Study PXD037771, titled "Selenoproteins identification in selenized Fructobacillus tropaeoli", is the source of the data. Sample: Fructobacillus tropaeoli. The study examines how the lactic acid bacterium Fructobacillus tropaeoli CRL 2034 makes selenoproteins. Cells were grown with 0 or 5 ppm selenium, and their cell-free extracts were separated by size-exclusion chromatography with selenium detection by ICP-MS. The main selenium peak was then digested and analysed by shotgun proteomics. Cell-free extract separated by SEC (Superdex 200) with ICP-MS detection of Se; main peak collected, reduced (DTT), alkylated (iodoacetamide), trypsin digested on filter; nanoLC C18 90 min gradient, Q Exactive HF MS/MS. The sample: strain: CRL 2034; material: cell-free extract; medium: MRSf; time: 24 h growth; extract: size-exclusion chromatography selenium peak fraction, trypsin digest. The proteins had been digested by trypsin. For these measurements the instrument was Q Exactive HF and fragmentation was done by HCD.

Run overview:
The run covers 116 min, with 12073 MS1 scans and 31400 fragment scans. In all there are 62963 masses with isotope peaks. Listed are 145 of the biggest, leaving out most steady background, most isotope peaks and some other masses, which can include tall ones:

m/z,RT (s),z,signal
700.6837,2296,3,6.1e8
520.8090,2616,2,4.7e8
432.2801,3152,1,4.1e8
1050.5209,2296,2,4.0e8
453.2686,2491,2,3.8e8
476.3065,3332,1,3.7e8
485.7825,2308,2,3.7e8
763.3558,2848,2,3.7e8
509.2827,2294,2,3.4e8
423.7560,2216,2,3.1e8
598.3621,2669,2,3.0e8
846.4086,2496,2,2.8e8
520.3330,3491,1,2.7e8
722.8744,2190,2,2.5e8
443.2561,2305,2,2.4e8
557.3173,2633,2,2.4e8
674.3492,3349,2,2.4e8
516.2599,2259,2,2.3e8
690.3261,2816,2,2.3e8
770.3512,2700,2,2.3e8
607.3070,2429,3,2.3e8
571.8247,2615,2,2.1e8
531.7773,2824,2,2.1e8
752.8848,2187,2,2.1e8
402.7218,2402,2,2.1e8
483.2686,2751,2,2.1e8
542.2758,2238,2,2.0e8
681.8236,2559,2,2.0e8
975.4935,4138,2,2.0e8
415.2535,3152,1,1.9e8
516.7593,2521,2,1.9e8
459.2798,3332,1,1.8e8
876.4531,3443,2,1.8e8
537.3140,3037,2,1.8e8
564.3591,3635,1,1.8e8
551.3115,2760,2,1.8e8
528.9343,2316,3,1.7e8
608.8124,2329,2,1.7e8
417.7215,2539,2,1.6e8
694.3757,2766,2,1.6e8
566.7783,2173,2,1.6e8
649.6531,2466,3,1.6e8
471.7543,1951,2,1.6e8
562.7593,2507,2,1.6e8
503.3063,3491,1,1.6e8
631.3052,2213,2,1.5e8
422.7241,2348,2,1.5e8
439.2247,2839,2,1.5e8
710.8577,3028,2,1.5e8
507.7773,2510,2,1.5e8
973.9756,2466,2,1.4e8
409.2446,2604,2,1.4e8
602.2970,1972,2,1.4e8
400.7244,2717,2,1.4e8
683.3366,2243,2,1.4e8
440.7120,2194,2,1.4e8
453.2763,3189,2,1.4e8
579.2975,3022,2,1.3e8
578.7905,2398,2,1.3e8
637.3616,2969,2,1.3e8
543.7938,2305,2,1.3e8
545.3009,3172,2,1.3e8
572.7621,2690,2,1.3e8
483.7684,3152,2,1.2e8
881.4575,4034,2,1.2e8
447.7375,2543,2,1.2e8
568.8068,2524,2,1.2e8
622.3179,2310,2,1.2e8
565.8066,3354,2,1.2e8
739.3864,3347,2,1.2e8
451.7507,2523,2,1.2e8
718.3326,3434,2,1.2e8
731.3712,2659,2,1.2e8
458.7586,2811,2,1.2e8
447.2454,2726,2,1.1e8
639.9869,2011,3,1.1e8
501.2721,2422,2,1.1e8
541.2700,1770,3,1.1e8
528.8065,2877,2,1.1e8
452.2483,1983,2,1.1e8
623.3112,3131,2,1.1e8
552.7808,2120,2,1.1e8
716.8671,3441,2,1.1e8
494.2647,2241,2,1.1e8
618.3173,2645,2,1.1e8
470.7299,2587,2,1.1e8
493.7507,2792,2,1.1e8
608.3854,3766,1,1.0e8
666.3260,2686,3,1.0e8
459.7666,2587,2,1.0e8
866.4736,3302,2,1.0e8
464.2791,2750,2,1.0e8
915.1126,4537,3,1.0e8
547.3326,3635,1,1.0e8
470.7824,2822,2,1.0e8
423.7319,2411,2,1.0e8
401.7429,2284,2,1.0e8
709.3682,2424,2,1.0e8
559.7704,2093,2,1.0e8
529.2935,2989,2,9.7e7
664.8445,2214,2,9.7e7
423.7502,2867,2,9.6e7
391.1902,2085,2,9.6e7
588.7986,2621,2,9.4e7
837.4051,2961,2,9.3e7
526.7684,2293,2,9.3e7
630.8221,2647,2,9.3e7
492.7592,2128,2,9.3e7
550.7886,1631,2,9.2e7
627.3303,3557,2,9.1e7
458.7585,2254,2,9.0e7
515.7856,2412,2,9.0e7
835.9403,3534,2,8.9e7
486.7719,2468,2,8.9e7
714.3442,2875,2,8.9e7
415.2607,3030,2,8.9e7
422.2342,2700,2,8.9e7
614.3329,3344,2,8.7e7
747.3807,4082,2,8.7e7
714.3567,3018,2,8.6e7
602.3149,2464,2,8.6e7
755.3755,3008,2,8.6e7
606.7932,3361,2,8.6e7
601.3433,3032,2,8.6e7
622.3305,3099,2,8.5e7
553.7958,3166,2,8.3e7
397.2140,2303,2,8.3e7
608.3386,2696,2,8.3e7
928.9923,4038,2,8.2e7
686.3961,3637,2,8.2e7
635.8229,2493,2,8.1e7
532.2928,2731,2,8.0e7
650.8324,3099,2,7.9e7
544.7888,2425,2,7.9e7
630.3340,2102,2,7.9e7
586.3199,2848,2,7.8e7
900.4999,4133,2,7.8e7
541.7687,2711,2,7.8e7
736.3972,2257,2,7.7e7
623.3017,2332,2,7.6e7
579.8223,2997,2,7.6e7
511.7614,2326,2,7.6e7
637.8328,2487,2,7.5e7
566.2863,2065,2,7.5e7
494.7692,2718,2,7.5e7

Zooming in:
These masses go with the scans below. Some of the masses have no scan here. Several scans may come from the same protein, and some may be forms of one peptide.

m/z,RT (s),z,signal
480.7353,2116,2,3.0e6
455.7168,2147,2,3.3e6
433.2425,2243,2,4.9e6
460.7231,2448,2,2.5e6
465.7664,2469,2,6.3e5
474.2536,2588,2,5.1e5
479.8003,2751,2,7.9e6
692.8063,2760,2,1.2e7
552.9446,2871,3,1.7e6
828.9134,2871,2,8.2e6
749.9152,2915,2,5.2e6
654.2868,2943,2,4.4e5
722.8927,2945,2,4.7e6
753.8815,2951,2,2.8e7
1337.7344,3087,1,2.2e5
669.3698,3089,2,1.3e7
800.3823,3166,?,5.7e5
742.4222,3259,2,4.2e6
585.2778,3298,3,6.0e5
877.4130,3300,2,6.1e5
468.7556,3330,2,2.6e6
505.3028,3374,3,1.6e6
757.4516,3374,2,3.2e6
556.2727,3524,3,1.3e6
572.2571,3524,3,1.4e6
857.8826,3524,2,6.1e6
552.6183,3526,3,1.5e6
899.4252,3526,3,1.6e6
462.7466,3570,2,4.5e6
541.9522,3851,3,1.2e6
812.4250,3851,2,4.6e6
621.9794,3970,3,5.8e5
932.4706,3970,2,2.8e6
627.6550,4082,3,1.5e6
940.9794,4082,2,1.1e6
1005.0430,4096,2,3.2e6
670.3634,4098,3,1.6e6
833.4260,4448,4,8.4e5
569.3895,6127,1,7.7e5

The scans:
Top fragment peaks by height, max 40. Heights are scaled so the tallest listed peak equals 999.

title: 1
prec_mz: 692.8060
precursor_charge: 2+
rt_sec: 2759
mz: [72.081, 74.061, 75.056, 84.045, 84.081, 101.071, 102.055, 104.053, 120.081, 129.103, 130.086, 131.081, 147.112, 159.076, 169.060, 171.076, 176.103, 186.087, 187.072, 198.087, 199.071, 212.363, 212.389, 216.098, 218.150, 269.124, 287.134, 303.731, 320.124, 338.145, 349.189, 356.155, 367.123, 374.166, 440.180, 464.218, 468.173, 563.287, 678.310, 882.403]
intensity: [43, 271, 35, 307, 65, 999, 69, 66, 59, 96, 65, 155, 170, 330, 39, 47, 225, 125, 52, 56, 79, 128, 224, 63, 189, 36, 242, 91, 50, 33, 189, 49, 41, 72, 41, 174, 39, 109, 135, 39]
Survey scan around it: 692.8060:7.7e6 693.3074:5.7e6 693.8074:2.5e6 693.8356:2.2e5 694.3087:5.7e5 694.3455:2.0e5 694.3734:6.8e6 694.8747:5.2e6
Candidate: TGQSEGFDVDMAK - secure, 99%
Labelled peaks: 72.081 Imm-V | 74.061 a1 | 84.045 Imm-E-18 | 84.081 Imm-K-17 | 101.071 Imm-Q | 102.055 Imm-E | 104.053 Imm-M | 120.081 Imm-F | 129.103 y1-18 | 130.086 y1-17 | 131.081 a2 | 147.112 y1 | 159.076 b2 | 169.060 EG-18 internal | 186.087 GQ internal | 187.072 EG internal | 198.087 QS-18 internal | 216.098 QS internal | 218.150 y2 | 269.124 b3-18 | 287.134 b3 | 320.124 GFD internal | 349.189 y3 | 356.155 b4-18 | 374.166 b4 | 464.218 y4 | 563.287 y5 | 678.310 y6 | 882.403 y8

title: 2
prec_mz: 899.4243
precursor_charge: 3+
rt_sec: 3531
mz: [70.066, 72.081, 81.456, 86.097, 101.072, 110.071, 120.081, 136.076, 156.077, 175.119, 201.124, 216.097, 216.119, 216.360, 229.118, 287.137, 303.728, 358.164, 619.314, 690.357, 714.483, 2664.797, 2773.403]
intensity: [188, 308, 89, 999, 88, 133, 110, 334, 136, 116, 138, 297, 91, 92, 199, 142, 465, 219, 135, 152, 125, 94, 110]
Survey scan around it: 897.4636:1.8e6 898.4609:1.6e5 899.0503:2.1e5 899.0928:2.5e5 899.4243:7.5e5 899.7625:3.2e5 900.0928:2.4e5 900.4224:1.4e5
Candidate: IDELEGERDQVNESIMFAQSAASR at M+1 - uncertain, 45%; alternatively IDELEGERDQVN[Deamidated]ESIMFAQSAASR - outside chance, 10%; alternatively none of these - uncertain, 45%
Either deamidation, or the instrument picked a heavier isotope.
Labelled peaks (best match): 72.081 Imm-V | 86.097 Imm-L/I | 101.072 Imm-Q | 120.081 Imm-F | 175.119 y1 | 201.124 a2 | 216.097 QS internal | 229.118 b2 | 287.137 AQS internal | 358.164 b3 | 619.314 y6 | 690.357 y7

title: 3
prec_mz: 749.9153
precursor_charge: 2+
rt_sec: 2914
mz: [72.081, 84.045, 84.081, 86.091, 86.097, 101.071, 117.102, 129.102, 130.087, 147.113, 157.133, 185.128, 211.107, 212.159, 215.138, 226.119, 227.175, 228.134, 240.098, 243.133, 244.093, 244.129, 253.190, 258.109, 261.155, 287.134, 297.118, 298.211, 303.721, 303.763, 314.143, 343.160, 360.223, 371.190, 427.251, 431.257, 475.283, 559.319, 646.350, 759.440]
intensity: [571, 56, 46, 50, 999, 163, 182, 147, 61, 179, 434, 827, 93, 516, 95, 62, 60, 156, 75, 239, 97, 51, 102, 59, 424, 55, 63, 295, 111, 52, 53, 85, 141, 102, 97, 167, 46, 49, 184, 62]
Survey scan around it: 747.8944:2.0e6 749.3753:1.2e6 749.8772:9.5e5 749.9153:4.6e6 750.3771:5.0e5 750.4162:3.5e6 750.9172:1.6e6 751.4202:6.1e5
Candidate: ALLEQGQLSQAVNK - secure, 99%
Labelled peaks: 72.081 Imm-V | 84.045 Imm-E-18 | 84.081 Imm-K-17 | 86.097 Imm-L/I | 101.071 Imm-Q | 129.102 y1-18 | 130.087 y1-17 | 147.113 y1 | 157.133 a2 | 185.128 b2 | 215.138 LE-28 internal | 227.175 LL internal | 240.098 EQ-18 internal | 243.133 LE internal | 244.129 y2-17 | 258.109 EQ internal | 261.155 y2 | 287.134 SQA internal | 298.211 b3 | 314.143 QGQ internal | 360.223 y3 | 371.190 LEQ internal | 427.251 b4 | 431.257 y4 | 559.319 y5 | 646.350 y6 | 759.440 y7

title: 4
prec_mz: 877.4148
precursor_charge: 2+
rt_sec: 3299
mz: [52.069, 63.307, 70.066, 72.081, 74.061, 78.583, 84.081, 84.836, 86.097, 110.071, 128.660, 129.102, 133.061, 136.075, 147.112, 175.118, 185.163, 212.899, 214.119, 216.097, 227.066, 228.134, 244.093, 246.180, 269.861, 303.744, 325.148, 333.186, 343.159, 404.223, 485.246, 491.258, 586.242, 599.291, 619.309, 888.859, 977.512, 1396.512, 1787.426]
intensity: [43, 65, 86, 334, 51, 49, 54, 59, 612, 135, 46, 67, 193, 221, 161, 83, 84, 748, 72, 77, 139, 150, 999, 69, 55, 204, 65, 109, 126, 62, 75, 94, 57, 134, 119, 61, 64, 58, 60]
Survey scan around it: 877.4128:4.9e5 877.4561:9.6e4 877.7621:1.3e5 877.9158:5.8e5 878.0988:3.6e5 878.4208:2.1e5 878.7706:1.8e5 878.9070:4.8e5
Candidate: DQVNESIMFAQSAASR - secure, 99%
Labelled peaks: 72.081 Imm-V | 86.097 Imm-L/I | 175.118 y1 | 214.119 VN internal | 216.097 a2 | 227.066 b2-17 | 228.134 QV internal | 244.093 b2 | 325.148 b3-18 | 333.186 y3 | 343.159 b3 | 404.223 y4 | 491.258 y5 | 586.242 b5 | 619.309 y6

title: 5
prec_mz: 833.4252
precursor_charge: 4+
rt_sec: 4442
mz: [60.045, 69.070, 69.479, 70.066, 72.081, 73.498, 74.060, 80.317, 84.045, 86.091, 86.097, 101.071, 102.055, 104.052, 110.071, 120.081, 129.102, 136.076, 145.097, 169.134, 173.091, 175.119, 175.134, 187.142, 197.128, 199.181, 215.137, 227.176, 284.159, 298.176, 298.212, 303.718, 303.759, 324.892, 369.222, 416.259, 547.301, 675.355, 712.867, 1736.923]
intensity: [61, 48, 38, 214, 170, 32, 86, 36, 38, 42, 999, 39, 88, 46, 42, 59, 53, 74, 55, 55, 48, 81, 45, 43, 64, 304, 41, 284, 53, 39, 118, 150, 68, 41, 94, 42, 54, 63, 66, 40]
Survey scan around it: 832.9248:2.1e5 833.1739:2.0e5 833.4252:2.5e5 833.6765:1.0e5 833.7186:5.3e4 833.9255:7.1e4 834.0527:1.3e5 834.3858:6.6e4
Candidate: IIAPVTLADESITAAGSTITDDVDFHQMGIAR at M+2 - uncertain, 60%; alternatively none of these - uncertain, 40%
Labelled peaks: 60.045 Imm-S | 70.066 Imm-P | 72.081 Imm-V | 74.060 Imm-T | 84.045 Imm-E-18 | 86.097 Imm-L/I | 101.071 Imm-Q | 102.055 Imm-E | 104.052 Imm-M | 110.071 Imm-H | 120.081 Imm-F | 145.097 TA-28 internal | 169.134 PV-28 internal | 173.091 TA internal | 175.119 y1 | 187.142 TL-28 internal | 197.128 PV internal | 199.181 a2 | 215.137 TL internal | 227.176 b2 | 298.176 PVT internal | 298.212 b3 | 416.259 y4 | 547.301 y5 | 675.355 y6

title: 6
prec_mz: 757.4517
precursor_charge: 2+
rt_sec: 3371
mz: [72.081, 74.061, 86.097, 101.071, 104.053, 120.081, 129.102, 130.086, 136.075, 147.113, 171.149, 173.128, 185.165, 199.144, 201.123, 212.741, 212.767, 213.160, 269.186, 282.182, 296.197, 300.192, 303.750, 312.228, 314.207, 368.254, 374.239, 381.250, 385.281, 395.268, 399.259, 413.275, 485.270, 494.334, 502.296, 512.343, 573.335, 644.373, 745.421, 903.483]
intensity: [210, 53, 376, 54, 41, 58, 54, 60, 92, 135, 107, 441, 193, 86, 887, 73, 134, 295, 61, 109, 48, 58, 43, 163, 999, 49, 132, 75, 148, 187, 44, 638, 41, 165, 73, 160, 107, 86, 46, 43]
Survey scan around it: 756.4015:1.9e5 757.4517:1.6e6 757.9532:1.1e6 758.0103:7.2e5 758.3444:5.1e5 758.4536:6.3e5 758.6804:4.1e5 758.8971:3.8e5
Candidate: TVLVVVGTTAAQNIK - secure, 99%
Labelled peaks: 72.081 Imm-V | 74.061 a1 | 86.097 Imm-L/I | 101.071 Imm-Q | 129.102 y1-18 | 130.086 y1-17 | 147.113 y1 | 171.149 VV-28 internal | 173.128 a2 | 185.165 VL-28 internal | 199.144 VV internal | 201.123 b2 | 213.160 VL internal | 296.197 b3-18 | 312.228 VLV internal | 314.207 b3 | 374.239 y3 | 385.281 a4 | 395.268 b4-18 | 413.275 b4 | 485.270 y4-17 | 494.334 b5-18 | 502.296 y4 | 512.343 b5 | 573.335 y5 | 644.373 y6 | 745.421 y7 | 903.483 y9

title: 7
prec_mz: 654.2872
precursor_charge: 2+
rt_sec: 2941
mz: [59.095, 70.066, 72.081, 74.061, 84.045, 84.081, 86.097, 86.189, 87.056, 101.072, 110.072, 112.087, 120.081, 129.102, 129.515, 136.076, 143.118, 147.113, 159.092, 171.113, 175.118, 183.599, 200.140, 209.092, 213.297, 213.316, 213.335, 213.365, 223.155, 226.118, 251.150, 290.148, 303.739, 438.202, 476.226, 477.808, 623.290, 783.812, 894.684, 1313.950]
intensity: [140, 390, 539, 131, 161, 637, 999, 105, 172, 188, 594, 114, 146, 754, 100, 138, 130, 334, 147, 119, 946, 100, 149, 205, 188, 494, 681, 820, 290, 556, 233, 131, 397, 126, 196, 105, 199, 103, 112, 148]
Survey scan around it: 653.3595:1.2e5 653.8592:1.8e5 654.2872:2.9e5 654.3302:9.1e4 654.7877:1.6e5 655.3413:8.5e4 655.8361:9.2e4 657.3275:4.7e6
Candidate: [Gln->pyro-Glu]-QTNKDDFWDR - probable, 90%
Labelled peaks: 74.061 Imm-T | 84.045 a1 | 84.081 Imm-K-17 | 87.056 Imm-N | 101.072 Imm-Q | 112.087 Imm-R-17 | 120.081 Imm-F | 159.092 Imm-W | 175.118 y1 | 290.148 y2 | 438.202 b4-17 | 476.226 y3 | 623.290 y4

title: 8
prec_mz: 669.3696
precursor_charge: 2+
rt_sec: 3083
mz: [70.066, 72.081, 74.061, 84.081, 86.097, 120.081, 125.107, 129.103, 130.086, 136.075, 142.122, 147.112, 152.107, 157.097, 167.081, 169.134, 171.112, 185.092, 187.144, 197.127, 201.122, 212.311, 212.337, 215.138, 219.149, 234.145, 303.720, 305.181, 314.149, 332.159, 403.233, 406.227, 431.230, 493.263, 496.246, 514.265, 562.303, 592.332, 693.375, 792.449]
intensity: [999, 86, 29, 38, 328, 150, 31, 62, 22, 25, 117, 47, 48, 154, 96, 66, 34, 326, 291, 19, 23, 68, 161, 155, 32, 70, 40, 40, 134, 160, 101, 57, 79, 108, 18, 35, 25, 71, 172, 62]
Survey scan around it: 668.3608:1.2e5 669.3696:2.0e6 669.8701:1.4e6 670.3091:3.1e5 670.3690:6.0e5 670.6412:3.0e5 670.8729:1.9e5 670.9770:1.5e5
Candidate: LTPSFVTVSTASK - secure, 99%
Labelled peaks: 70.066 Imm-P | 72.081 Imm-V | 74.061 Imm-T | 84.081 Imm-K-17 | 86.097 Imm-L/I | 120.081 Imm-F | 129.103 y1-18 | 130.086 y1-17 | 147.112 y1 | 157.097 PS-28 internal | 167.081 PS-18 internal | 185.092 PS internal | 187.144 a2 | 197.127 b2-18 | 201.122 VT internal | 215.138 b2 | 234.145 y2 | 305.181 y3 | 314.149 PSF-18 internal | 332.159 PSF internal | 406.227 y4 | 431.230 PSFV internal | 493.263 y5 | 562.303 y11(2+) | 592.332 y6 | 693.375 y7 | 792.449 y8

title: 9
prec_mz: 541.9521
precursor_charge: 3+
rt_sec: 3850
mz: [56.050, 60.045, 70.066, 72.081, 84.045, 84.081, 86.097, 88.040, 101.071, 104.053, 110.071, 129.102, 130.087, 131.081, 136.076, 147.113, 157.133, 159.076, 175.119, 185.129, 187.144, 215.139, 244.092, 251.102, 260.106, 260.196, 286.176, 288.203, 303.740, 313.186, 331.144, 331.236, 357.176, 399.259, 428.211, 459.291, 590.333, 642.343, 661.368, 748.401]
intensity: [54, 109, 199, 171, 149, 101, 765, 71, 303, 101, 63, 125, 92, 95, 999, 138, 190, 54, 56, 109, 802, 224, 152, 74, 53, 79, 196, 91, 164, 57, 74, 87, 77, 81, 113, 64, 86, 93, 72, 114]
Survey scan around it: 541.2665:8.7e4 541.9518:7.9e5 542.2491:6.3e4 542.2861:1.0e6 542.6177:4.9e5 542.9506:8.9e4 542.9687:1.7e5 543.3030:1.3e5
Candidate: TIALQDYASAMQALK - secure, 99%
Labelled peaks: 60.045 Imm-S | 84.045 Imm-Q-17 | 84.081 Imm-K-17 | 86.097 Imm-L/I | 88.040 Imm-D | 101.071 Imm-Q | 104.053 Imm-M | 129.102 y1-18 | 130.087 y1-17 | 131.081 AS-28 internal | 136.076 Imm-Y | 147.113 y1 | 157.133 IA-28 internal | 159.076 AS internal | 185.129 IA internal | 187.144 a2 | 215.139 b2 | 244.092 QD internal | 260.106 MQ internal | 260.196 y2 | 286.176 b3 | 313.186 ALQ internal | 331.144 AMQ internal | 331.236 y3 | 357.176 LQD internal | 399.259 b4 | 428.211 ALQD internal | 459.291 y4 | 590.333 y5 | 642.343 b6 | 661.368 y6 | 748.401 y7

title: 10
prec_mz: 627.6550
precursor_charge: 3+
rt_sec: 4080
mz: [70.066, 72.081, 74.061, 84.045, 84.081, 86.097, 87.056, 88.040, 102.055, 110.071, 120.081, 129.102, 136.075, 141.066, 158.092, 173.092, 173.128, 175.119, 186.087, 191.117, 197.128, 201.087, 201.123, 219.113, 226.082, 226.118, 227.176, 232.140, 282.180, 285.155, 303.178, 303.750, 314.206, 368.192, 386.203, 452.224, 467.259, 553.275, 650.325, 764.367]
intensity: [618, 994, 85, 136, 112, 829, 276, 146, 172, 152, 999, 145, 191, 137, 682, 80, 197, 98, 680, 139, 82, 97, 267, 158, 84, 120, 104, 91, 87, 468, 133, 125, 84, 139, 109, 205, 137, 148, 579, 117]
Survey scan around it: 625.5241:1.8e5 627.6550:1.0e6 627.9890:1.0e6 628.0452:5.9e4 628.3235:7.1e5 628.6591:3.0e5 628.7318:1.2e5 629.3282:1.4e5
Candidate: NAVTVLTAFAENPTGYGR - secure, 99%
Labelled peaks: 70.066 Imm-P | 72.081 Imm-V | 74.061 Imm-T | 84.045 Imm-E-18 | 86.097 Imm-L/I | 87.056 a1 | 102.055 Imm-E | 120.081 Imm-F | 136.075 Imm-Y | 158.092 a2 | 173.092 TA internal | 173.128 VT-28 internal | 175.119 y1 | 186.087 b2 | 191.117 AF-28 internal | 201.087 AE internal | 201.123 VT internal | 219.113 AF internal | 232.140 y2 | 285.155 b3 | 314.206 TVL internal | 368.192 b4-18 | 386.203 b4 | 452.224 y4 | 467.259 b5-18 | 553.275 y5 | 650.325 y6 | 764.367 y7

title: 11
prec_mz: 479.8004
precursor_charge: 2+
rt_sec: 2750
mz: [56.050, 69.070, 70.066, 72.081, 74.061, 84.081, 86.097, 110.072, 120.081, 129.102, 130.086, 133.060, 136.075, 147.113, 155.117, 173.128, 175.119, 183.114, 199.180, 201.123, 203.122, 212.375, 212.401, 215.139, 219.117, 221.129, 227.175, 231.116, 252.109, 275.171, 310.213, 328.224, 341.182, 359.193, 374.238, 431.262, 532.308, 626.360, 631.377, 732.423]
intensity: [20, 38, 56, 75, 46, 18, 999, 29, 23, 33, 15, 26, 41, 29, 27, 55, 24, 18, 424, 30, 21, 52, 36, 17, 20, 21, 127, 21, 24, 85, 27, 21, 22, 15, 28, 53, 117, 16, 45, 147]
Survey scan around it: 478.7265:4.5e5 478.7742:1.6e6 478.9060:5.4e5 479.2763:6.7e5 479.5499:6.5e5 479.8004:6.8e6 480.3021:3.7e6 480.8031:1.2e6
Candidate: ILTVTGVGAK - secure, 99%
Labelled peaks: 72.081 Imm-V | 74.061 Imm-T | 84.081 Imm-K-17 | 86.097 Imm-L/I | 129.102 y1-18 | 130.086 y1-17 | 147.113 y1 | 199.180 a2 | 201.123 y2-17 | 215.139 LT internal | 227.175 b2 | 275.171 y3 | 310.213 b3-18 | 328.224 b3 | 359.193 TVTG internal | 374.238 y4 | 431.262 y5 | 532.308 y6 | 631.377 y7 | 732.423 y8

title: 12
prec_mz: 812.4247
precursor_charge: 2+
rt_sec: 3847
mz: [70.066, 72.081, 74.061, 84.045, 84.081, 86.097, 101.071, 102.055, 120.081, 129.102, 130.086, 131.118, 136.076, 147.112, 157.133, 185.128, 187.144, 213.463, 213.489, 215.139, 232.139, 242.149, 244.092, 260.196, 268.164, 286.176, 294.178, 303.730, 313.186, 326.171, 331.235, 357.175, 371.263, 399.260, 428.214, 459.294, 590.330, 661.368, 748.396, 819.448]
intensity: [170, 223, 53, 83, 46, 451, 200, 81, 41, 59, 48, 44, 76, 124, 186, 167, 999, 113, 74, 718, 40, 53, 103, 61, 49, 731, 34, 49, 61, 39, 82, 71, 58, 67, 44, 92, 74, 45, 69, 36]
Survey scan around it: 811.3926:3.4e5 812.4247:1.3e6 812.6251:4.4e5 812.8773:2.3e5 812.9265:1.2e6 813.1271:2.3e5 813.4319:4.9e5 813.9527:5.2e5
The same neutral mass as scan 9, at another charge and at about the same time. Recurring here: that scan's b4, y1, y2, y3, y4, y5, y6 and y7.
Candidate: TIALQDYASAMQALK - secure, 99%
Labelled peaks: 74.061 a1 | 84.045 Imm-Q-17 | 84.081 Imm-K-17 | 86.097 Imm-L/I | 101.071 Imm-Q | 129.102 y1-18 | 130.086 y1-17 | 136.076 Imm-Y | 147.112 y1 | 157.133 IA-28 internal | 185.128 IA internal | 187.144 a2 | 215.139 b2 | 242.149 LQ internal | 244.092 QD internal | 260.196 y2 | 268.164 b3-18 | 286.176 b3 | 313.186 ALQ internal | 331.235 y3 | 357.175 LQD internal | 371.263 a4 | 399.260 b4 | 428.214 ALQD internal | 459.294 y4 | 590.330 y5 | 661.368 y6 | 748.396 y7

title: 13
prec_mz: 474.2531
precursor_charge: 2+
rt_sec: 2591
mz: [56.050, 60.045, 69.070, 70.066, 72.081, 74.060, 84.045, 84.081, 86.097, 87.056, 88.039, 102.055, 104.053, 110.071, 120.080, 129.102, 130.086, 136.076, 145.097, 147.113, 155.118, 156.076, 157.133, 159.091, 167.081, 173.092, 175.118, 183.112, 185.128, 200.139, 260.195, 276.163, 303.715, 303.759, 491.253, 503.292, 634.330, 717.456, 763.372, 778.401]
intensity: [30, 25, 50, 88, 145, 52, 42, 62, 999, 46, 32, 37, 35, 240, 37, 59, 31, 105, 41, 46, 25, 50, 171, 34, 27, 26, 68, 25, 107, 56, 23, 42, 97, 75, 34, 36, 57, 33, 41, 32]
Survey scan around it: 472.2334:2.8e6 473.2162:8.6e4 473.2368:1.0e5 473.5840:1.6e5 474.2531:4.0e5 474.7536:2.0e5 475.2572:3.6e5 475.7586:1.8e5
Candidate: IAEMNLTR - secure, 99%
Labelled peaks: 74.060 Imm-T | 84.045 Imm-E-18 | 86.097 Imm-L/I | 87.056 Imm-N | 102.055 Imm-E | 104.053 Imm-M | 157.133 a2 | 175.118 y1 | 185.128 b2 | 276.163 y2 | 503.292 y4 | 634.330 y5 | 763.372 y6

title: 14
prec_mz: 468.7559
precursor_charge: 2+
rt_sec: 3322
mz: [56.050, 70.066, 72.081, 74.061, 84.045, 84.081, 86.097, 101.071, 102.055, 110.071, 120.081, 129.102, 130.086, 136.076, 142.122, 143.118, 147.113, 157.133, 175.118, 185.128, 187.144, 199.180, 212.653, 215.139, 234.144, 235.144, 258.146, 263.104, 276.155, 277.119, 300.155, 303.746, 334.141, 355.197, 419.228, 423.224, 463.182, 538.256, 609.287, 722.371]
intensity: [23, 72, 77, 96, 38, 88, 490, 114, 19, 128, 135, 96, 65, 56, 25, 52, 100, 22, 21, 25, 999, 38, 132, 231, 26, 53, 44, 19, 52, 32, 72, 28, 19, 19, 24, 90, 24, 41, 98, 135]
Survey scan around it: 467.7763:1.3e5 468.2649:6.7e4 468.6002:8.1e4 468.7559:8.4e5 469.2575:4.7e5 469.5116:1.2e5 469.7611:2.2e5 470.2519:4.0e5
Candidate: TLLADFEK - secure, 99%
Labelled peaks: 74.061 a1 | 84.045 Imm-E-18 | 84.081 Imm-K-17 | 86.097 Imm-L/I | 102.055 Imm-E | 120.081 Imm-F | 129.102 y1-18 | 130.086 y1-17 | 147.113 y1 | 157.133 LA-28 internal | 185.128 LA internal | 187.144 a2 | 215.139 b2 | 258.146 y2-18 | 263.104 DF internal | 276.155 y2 | 277.119 FE internal | 300.155 LAD internal | 334.141 ADF internal | 423.224 y3 | 463.182 ADFE internal | 609.287 y5 | 722.371 y6

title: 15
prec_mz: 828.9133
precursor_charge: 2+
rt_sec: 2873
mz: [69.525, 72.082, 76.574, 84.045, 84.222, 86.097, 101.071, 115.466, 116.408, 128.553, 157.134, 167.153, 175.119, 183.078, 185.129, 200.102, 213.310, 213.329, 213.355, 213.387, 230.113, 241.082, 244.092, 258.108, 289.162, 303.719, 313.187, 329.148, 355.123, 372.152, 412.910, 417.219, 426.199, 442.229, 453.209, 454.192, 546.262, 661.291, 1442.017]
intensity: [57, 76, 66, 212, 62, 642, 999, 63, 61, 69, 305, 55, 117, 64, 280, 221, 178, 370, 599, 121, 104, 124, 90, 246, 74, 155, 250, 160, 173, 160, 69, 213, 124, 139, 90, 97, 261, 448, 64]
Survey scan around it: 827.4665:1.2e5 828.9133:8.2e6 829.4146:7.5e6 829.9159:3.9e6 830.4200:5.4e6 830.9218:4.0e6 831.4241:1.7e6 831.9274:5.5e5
Candidate: LAQENVDLIDEQNR - secure, 99%
Labelled peaks: 72.082 Imm-V | 84.045 Imm-E-18 | 86.097 Imm-L/I | 101.071 Imm-Q | 157.134 a2 | 175.119 y1 | 185.129 b2 | 289.162 y2 | 313.187 b3 | 329.148 AQE internal | 372.152 QEN internal | 417.219 y3 | 442.229 b4 | 546.262 y4 | 661.291 y5

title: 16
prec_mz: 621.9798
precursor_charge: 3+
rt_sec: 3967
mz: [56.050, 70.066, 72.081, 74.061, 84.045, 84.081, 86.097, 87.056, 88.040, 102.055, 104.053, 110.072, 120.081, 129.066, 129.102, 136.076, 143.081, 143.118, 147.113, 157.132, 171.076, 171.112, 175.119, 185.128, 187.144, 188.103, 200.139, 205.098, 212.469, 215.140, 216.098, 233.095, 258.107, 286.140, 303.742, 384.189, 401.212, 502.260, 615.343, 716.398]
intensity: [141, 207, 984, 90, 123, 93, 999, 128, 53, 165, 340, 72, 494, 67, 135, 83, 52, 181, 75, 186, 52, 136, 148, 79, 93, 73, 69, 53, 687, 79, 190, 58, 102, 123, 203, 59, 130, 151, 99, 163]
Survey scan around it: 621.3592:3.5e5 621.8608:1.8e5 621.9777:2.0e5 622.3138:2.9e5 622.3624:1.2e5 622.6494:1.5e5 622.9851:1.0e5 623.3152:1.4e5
Candidate: NTNIDGVFGVMTITPER - probable, 90%
Labelled peaks: 70.066 Imm-P | 72.081 Imm-V | 74.061 Imm-T | 84.045 Imm-E-18 | 86.097 Imm-L/I | 87.056 a1 | 88.040 Imm-D | 102.055 Imm-E | 104.053 Imm-M | 120.081 Imm-F | 175.119 y1 | 187.144 TI-28 internal | 188.103 a2 | 205.098 FG internal | 215.140 TI internal | 216.098 b2 | 233.095 MT internal | 286.140 IDG internal | 384.189 y3-17 | 401.212 y3 | 502.260 y4 | 615.343 y5 | 716.398 y6

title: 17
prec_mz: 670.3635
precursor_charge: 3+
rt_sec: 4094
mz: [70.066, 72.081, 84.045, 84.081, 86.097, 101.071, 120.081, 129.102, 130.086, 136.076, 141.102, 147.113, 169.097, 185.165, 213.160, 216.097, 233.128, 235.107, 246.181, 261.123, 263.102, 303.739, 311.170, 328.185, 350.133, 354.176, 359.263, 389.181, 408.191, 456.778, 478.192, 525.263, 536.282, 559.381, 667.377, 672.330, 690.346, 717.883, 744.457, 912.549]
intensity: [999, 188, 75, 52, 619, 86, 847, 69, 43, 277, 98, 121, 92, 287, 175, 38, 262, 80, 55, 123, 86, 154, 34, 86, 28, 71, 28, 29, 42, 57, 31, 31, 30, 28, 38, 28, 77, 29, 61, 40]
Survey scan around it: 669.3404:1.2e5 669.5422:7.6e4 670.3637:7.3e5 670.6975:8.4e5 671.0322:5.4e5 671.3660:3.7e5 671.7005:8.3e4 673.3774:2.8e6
Candidate: IVDFSQPYFPAGQSLLVK - secure, 99%
Labelled peaks: 70.066 Imm-P | 72.081 Imm-V | 84.045 Imm-Q-17 | 84.081 Imm-K-17 | 86.097 Imm-L/I | 101.071 Imm-Q | 120.081 Imm-F | 129.102 y1-18 | 130.086 y1-17 | 136.076 Imm-Y | 141.102 PA-28 internal | 147.113 y1 | 169.097 PA internal | 185.165 a2 | 213.160 b2 | 216.097 SQ internal | 233.128 PY-28 internal | 235.107 FS internal | 246.181 y2 | 261.123 PY internal | 263.102 DF internal | 328.185 b3 | 350.133 DFS internal | 354.176 PAGQ internal | 359.263 y3 | 389.181 QPY internal | 408.191 PYF internal | 456.778 y9(2+) | 478.192 DFSQ internal | 559.381 y5 | 672.330 b6-18 | 690.346 b6 | 744.457 y7 | 912.549 y9

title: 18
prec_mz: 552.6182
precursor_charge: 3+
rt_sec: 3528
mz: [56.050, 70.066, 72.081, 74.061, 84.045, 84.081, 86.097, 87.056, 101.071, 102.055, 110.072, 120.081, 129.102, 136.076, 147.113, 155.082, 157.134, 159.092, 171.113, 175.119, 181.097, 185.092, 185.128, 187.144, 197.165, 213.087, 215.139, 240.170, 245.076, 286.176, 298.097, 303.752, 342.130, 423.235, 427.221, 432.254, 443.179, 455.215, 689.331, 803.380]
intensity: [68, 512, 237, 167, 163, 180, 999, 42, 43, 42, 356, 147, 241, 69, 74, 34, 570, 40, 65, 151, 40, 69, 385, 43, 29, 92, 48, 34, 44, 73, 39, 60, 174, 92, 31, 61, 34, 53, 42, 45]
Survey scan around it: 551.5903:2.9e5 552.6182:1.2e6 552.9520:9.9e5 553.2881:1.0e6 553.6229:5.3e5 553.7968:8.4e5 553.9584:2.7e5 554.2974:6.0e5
Candidate: ALTPDEILNHEFTR - probable, 90%
Labelled peaks: 70.066 Imm-P | 74.061 Imm-T | 84.045 Imm-E-18 | 86.097 Imm-L/I | 87.056 Imm-N | 102.055 Imm-E | 110.072 Imm-H | 120.081 Imm-F | 157.134 a2 | 175.119 y1 | 185.092 PD-28 internal | 185.128 b2 | 187.144 LT-28 internal | 213.087 PD internal | 215.139 LT internal | 245.076 DE internal | 286.176 b3 | 342.130 PDE internal | 423.235 y3 | 427.221 LTPD internal | 443.179 TPDE internal | 455.215 PDEI internal | 689.331 y5 | 803.380 y6

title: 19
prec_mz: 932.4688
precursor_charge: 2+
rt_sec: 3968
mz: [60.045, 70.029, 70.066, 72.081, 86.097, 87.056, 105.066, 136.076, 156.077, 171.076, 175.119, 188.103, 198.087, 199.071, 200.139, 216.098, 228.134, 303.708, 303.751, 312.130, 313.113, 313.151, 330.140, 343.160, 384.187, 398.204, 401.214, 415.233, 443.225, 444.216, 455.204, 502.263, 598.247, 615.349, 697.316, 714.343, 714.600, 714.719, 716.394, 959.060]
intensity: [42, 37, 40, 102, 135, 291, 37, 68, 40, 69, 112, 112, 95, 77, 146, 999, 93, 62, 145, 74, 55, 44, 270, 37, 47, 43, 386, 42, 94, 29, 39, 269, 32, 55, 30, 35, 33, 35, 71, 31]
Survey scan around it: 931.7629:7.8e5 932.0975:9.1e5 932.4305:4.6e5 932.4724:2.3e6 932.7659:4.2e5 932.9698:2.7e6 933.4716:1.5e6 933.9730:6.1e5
Same neutral mass as scan 16, at another charge and at about the same time. Shared peaks include that scan's b2, y1, y3, y4, y5 and y6.
Candidate: NTNIDGVFGVMTITPER - secure, 99%
Labelled peaks: 70.066 Imm-P | 72.081 Imm-V | 86.097 Imm-L/I | 87.056 a1 | 175.119 y1 | 188.103 a2 | 198.087 b2-18 | 199.071 b2-17 | 200.139 NI-28 internal | 216.098 b2 | 228.134 NI internal | 312.130 b3-18 | 313.113 b3-17 | 330.140 b3 | 343.160 NID internal | 384.187 y3-17 | 401.214 y3 | 415.233 a4 | 443.225 b4 | 502.263 y4 | 598.247 b6-17 | 615.349 y5 | 697.316 b7-17 | 714.343 b7 | 716.394 y6

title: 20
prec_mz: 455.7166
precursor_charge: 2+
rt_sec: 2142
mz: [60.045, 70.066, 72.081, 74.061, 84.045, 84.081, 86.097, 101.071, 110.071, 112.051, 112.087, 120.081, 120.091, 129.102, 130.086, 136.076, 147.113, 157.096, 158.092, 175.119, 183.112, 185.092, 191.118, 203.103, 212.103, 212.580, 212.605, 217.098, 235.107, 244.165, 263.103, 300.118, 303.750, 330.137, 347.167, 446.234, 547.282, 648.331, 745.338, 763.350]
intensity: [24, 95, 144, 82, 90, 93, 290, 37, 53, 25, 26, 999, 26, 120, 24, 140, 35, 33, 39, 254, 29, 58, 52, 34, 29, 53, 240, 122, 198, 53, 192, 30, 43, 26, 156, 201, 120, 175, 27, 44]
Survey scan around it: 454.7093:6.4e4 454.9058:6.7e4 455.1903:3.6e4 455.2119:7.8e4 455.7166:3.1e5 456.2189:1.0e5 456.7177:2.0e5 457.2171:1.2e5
Candidate: FDTTVGDR - secure, 99%
Labelled peaks: 72.081 Imm-V | 74.061 Imm-T | 112.087 Imm-R-17 | 120.081 Imm-F | 129.102 VG-28 internal | 157.096 VG internal | 158.092 y1-17 | 175.119 y1 | 185.092 TT-18 internal | 203.103 TT internal | 235.107 a2 | 263.103 b2 | 330.137 y3-17 | 347.167 y3 | 446.234 y4 | 547.282 y5 | 648.331 y6 | 745.338 y7-18 | 763.350 y7

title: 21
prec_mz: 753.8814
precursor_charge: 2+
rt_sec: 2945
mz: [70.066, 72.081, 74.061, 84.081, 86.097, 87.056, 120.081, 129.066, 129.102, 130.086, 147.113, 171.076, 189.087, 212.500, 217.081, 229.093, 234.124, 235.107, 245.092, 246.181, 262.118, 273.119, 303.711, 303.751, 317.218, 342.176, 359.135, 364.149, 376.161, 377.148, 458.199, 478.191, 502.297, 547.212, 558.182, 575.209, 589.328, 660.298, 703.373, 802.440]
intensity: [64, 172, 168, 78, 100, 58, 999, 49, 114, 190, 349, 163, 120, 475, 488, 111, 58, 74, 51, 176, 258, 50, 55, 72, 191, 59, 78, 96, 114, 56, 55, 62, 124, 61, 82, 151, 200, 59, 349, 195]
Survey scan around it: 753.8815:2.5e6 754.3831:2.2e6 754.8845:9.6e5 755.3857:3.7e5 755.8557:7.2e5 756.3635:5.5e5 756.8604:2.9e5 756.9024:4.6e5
Candidate: SFENNLIIDWQK - favoured, 70%; alternatively none of these - outside chance, 30%
Labelled peaks: 84.081 Imm-K-17 | 86.097 Imm-L/I | 87.056 Imm-N | 120.081 Imm-F | 129.102 y1-18 | 130.086 y1-17 | 147.113 y1 | 235.107 b2 | 342.176 NNL internal | 364.149 b3 | 478.191 b4 | 575.209 b5-17 | 802.440 y6

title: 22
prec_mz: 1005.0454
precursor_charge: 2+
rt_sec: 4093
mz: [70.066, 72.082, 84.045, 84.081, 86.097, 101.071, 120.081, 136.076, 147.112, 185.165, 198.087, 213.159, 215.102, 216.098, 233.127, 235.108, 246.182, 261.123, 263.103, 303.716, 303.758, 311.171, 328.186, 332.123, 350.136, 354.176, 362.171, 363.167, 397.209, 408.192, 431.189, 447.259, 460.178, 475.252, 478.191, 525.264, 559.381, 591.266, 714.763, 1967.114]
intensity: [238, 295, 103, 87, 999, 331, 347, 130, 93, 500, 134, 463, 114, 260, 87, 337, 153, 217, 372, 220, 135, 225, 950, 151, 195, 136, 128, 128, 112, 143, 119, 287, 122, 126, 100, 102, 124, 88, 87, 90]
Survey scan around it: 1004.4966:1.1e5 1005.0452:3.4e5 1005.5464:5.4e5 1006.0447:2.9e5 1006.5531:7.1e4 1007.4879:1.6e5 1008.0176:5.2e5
The same neutral mass as scan 17, in a different charge state and at about the same time. Recurring here: that scan's b2, b3, y1, y2 and y5.
Candidate: IVDFSQPYFPAGQSLLVK - probable, 90%
Labelled peaks: 70.066 Imm-P | 72.082 Imm-V | 84.045 Imm-Q-17 | 84.081 Imm-K-17 | 86.097 Imm-L/I | 101.071 Imm-Q | 120.081 Imm-F | 136.076 Imm-Y | 147.112 y1 | 185.165 a2 | 198.087 SQ-18 internal | 213.159 b2 | 215.102 VD internal | 216.098 SQ internal | 233.127 PY-28 internal | 235.108 FS internal | 246.182 y2 | 261.123 PY internal | 263.103 DF internal | 328.186 b3 | 332.123 DFS-18 internal | 350.136 DFS internal | 354.176 PAGQ internal | 362.171 VDF internal | 363.167 FSQ internal | 408.192 PYF internal | 447.259 a4 | 475.252 b4 | 478.191 DFSQ internal | 559.381 y5

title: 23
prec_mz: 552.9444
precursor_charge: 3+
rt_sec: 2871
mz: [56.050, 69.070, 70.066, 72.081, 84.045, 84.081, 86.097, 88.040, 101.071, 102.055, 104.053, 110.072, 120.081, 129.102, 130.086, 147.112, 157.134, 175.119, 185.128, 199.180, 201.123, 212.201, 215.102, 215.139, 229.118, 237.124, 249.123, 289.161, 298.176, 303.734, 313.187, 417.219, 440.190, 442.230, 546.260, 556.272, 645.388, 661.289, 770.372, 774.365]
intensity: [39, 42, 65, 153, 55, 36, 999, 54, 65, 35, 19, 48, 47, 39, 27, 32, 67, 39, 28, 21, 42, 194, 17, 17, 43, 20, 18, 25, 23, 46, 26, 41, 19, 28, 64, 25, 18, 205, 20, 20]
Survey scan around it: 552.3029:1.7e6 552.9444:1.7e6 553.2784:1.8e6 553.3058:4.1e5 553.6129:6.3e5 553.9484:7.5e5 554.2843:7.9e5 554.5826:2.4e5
The same neutral mass as scan 15, at another charge and at about the same time. Recurring here: scan 15's b2, b3, b4, y1, y2, y3, y4 and y5.
Candidate: LAQENVDLIDEQNR - secure, 99%
Labelled peaks: 72.081 Imm-V | 84.045 Imm-E-18 | 86.097 Imm-L/I | 88.040 Imm-D | 101.071 Imm-Q | 102.055 Imm-E | 157.134 a2 | 175.119 y1 | 185.128 b2 | 201.123 DL-28 internal | 215.102 VD internal | 229.118 DL internal | 289.161 y2 | 313.187 b3 | 417.219 y3 | 442.230 b4 | 546.260 y4 | 556.272 b5 | 661.289 y5 | 770.372 b7 | 774.365 y6

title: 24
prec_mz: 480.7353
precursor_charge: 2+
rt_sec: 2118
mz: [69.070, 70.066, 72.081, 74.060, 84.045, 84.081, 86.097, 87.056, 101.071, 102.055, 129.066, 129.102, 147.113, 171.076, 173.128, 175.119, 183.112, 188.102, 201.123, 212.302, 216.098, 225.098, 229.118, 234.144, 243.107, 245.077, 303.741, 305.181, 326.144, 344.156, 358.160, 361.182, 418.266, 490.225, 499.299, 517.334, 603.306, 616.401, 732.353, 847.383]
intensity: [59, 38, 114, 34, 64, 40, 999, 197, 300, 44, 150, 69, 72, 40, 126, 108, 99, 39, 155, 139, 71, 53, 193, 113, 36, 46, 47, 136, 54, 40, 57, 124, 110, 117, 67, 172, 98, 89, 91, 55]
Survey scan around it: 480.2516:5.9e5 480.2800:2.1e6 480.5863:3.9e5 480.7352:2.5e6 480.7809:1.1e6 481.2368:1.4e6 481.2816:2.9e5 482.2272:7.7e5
Candidate: IDELEGER - secure, 99%
Labelled peaks: 84.045 Imm-E-18 | 86.097 Imm-L/I | 102.055 Imm-E | 175.119 y1 | 201.123 a2 | 229.118 b2 | 245.077 DE internal | 344.156 y3-17 | 358.160 b3 | 361.182 y3 | 490.225 y4 | 603.306 y5 | 732.353 y6 | 847.383 y7
Probably co-isolated: GANTVVIASK (2+, m/z 480.28): 129.066 b2 | 147.113 y1 | 234.144 y2 | 243.107 b3 | 305.181 y3 | 418.266 y4 | 517.334 y5 | 616.401 y6

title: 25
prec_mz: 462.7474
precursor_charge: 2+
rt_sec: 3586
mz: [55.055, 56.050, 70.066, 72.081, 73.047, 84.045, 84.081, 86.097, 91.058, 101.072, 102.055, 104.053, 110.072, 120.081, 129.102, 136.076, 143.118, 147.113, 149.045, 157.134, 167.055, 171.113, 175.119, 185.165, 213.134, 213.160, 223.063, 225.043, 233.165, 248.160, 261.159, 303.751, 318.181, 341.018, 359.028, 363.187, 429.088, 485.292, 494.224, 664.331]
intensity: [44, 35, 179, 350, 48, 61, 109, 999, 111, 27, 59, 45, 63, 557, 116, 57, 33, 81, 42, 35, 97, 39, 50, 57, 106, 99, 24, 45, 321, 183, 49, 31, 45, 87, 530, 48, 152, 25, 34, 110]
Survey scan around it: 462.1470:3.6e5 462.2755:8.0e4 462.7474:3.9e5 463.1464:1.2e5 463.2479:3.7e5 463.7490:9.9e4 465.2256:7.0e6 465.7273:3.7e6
Candidate: LFGLMDTK - secure, 99%
Labelled peaks: 84.081 Imm-K-17 | 86.097 Imm-L/I | 104.053 Imm-M | 120.081 Imm-F | 129.102 y1-18 | 143.118 GL-28 internal | 147.113 y1 | 171.113 GL internal | 233.165 a2 | 248.160 y2 | 261.159 b2 | 318.181 b3 | 363.187 y3 | 494.224 y4 | 664.331 y6

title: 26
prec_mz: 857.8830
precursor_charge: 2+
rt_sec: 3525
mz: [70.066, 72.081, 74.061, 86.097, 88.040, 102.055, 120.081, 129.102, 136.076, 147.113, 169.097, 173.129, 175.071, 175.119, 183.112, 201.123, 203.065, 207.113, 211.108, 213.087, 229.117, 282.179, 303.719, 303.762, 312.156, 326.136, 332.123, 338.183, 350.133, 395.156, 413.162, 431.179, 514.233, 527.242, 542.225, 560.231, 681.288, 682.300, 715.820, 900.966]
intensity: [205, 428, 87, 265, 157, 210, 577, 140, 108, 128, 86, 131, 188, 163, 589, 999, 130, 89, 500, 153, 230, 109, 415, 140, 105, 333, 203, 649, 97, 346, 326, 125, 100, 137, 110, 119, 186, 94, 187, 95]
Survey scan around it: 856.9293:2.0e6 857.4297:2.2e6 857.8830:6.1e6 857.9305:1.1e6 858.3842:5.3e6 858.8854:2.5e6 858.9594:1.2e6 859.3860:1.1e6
Candidate: EVDSFLDEVNNDYR - probable, 90%
Labelled peaks: 72.081 Imm-V | 86.097 Imm-L/I | 88.040 Imm-D | 102.055 a1 | 120.081 Imm-F | 136.076 Imm-Y | 175.071 DS-28 internal | 175.119 y1 | 201.123 a2 | 203.065 DS internal | 211.108 b2-18 | 229.117 b2 | 326.136 b3-18 | 332.123 DSF-18 internal | 338.183 y2 | 350.133 DSF internal | 413.162 b4-18 | 431.179 b4 | 560.231 b5-18 | 681.288 y5

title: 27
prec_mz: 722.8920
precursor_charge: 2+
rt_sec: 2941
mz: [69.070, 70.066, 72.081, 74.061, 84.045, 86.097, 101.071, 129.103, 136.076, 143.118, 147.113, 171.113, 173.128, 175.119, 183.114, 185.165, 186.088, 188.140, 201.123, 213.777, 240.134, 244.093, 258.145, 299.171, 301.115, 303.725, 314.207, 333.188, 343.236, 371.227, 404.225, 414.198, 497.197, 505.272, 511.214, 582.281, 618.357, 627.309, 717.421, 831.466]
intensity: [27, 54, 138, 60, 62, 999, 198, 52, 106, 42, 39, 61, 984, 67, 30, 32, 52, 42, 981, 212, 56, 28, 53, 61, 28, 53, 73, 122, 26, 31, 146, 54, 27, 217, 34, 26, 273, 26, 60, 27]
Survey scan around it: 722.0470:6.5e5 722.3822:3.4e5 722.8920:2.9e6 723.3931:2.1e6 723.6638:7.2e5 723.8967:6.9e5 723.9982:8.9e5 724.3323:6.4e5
Candidate: TVIGQDNVLTAGTR - secure, 99%
Labelled peaks: 72.081 Imm-V | 74.061 a1 | 84.045 Imm-Q-17 | 86.097 Imm-L/I | 101.071 Imm-Q | 143.118 IG-28 internal | 171.113 IG internal | 173.128 a2 | 175.119 y1 | 183.114 b2-18 | 186.088 GQ internal | 201.123 b2 | 244.093 QD internal | 299.171 IGQ internal | 301.115 GQD internal | 314.207 b3 | 333.188 y3 | 343.236 a4 | 371.227 b4 | 404.225 y4 | 414.198 IGQD internal | 505.272 y5 | 618.357 y6 | 717.421 y7 | 831.466 y8

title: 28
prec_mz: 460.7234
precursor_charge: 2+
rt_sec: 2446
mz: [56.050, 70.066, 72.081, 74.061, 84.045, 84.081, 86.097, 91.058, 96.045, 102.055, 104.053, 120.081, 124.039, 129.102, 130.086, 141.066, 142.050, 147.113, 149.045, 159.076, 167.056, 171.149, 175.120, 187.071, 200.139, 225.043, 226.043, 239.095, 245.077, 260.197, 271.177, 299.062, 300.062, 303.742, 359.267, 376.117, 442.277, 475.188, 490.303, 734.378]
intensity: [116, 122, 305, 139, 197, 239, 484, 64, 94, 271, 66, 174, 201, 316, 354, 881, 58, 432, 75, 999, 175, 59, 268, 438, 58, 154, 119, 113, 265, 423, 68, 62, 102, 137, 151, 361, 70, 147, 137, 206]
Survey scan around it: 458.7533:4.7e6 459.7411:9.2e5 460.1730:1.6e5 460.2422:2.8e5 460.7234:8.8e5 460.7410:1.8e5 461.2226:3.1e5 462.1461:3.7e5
Candidate: GEDEMVLK - secure, 99%
Labelled peaks: 72.081 Imm-V | 84.045 Imm-E-18 | 84.081 Imm-K-17 | 86.097 Imm-L/I | 102.055 Imm-E | 104.053 Imm-M | 129.102 y1-18 | 130.086 y1-17 | 147.113 y1 | 159.076 a2 | 187.071 b2 | 245.077 ED internal | 260.197 y2 | 359.267 y3 | 376.117 DEM internal | 475.188 DEMV internal | 490.303 y4 | 734.378 y6

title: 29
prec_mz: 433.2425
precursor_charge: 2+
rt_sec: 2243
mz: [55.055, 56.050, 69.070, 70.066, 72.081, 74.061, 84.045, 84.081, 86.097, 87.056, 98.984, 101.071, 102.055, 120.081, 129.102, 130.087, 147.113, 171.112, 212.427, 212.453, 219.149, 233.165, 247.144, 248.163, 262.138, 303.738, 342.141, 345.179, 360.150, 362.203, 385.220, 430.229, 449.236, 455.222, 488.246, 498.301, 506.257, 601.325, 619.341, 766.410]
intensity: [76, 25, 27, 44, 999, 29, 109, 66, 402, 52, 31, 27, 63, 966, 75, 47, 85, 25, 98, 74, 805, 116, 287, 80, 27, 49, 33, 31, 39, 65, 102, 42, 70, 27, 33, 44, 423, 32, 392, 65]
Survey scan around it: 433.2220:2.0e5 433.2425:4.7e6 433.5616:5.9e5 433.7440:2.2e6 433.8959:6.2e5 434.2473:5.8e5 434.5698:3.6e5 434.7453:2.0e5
Candidate: VFIGSNTK - secure, 99%
Labelled peaks: 72.081 Imm-V | 74.061 Imm-T | 84.081 Imm-K-17 | 86.097 Imm-L/I | 87.056 Imm-N | 120.081 Imm-F | 129.102 y1-18 | 130.087 y1-17 | 147.113 y1 | 171.112 IG internal | 219.149 a2 | 247.144 b2 | 248.163 y2 | 345.179 y3-17 | 360.150 GSNT internal | 362.203 y3 | 449.236 y4 | 488.246 y5-18 | 506.257 y5 | 601.325 y6-18 | 619.341 y6 | 766.410 y7

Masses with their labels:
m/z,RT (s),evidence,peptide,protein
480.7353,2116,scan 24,IDELEGER,Interacts with FtsZ and MinD (DivIVA) (A0A3F3GWU6)
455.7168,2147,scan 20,FDTTVGDR,glmU
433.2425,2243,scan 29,VFIGSNTK,glmU
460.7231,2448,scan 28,GEDEMVLK,glmU
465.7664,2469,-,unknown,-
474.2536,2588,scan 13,IAEMNLTR,Uncharacterized protein (A0A3F3HHP8)
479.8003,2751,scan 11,ILTVTGVGAK,glmU
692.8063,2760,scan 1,TGQSEGFDVDMAK,Periplasmic component/domain (HisJ) (A0ABM9MVD7)
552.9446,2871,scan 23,LAQENVDLIDEQNR,Interacts with FtsZ and MinD (DivIVA) (A0A3F3GWU6)
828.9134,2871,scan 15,LAQENVDLIDEQNR,Interacts with FtsZ and MinD (DivIVA) (A0A3F3GWU6)
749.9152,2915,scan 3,ALLEQGQLSQAVNK,Interacts with FtsZ and MinD (DivIVA) (A0A3F3GWU6)
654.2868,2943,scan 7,[Gln->pyro-Glu]-QTNKDDFWDR,glmU
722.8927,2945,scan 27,TVIGQDNVLTAGTR,glmU
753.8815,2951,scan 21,SFENNLIIDWQK (uncertain),"Uncharacterized protein (A0A3F3HHP8), if the peptide is right"
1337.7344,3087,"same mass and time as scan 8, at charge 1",LTPSFVTVSTASK,Periplasmic component/domain (HisJ) (A0ABM9MVD7)
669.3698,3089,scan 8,LTPSFVTVSTASK,Periplasmic component/domain (HisJ) (A0ABM9MVD7)
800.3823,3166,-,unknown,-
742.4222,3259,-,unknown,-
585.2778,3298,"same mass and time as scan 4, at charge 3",DQVNESIMFAQSAASR,Interacts with FtsZ and MinD (DivIVA) (A0A3F3GWU6)
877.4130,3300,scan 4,DQVNESIMFAQSAASR,Interacts with FtsZ and MinD (DivIVA) (A0A3F3GWU6)
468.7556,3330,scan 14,TLLADFEK,Interacts with FtsZ and MinD (DivIVA) (A0A3F3GWU6)
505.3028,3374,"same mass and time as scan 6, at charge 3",TVLVVVGTTAAQNIK,Periplasmic component/domain (HisJ) (A0ABM9MVD7)
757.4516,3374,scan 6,TVLVVVGTTAAQNIK,Periplasmic component/domain (HisJ) (A0ABM9MVD7)
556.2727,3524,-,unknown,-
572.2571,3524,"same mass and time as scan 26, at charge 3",EVDSFLDEVNNDYR,Interacts with FtsZ and MinD (DivIVA) (A0A3F3GWU6)
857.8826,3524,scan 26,EVDSFLDEVNNDYR,Interacts with FtsZ and MinD (DivIVA) (A0A3F3GWU6)
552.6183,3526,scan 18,ALTPDEILNHEFTR,Interacts with FtsZ and MinD (DivIVA) (A0A3F3GWU6)
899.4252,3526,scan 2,IDELEGERDQVNESIMFAQSAASR at M+1 (only a guess),"Interacts with FtsZ and MinD (DivIVA) (A0A3F3GWU6), if the peptide is right"
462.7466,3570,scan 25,LFGLMDTK,Periplasmic component/domain (HisJ) (A0ABM9MVD7)
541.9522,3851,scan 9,TIALQDYASAMQALK,Periplasmic component/domain (HisJ) (A0ABM9MVD7)
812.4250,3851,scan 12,TIALQDYASAMQALK,Periplasmic component/domain (HisJ) (A0ABM9MVD7)
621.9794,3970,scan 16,NTNIDGVFGVMTITPER,Periplasmic component/domain (HisJ) (A0ABM9MVD7)
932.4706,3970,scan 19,NTNIDGVFGVMTITPER,Periplasmic component/domain (HisJ) (A0ABM9MVD7)
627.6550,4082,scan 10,NAVTVLTAFAENPTGYGR,glmU
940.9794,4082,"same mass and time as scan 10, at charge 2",NAVTVLTAFAENPTGYGR,glmU
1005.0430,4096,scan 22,IVDFSQPYFPAGQSLLVK,Periplasmic component/domain (HisJ) (A0ABM9MVD7)
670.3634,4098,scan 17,IVDFSQPYFPAGQSLLVK,Periplasmic component/domain (HisJ) (A0ABM9MVD7)
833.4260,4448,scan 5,IIAPVTLADESITAAGSTITDDVDFHQMGIAR at M+2 (uncertain),"glmU, if the peptide is right"
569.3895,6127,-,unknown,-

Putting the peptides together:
- Scans 1, 6, 8, 9, 12, 16, 17, 19, 22 and 25: 7 peptides of Periplasmic component/domain (HisJ) (R53137_KAKDMLNK_00897, A0ABM9MVD7). These scans cover residues 61-81, 95-107, 113-129, 132-149, 166-180 and 188-202 of its 289 residues.
- Scans 3, 4, 14, 15, 18, 23, 24 and 26: 7 peptides of Interacts with FtsZ and MinD (DivIVA) (FTRO_0012580, A0A3F3GWU6). These scans cover residues 2-15, 25-46, 58-81, 119-132 and 153-166 of its 260 residues. Scan 2 may belong here too.
- Scans 7, 10, 11, 20, 27, 28 and 29: 7 peptides of Bifunctional protein GlmU (glmU, A0ABN9YRC3). These scans cover residues 49-58, 124-141, 145-152, 285-298, 393-408 and 443-452 of its 458 residues. Scan 5 may belong here too.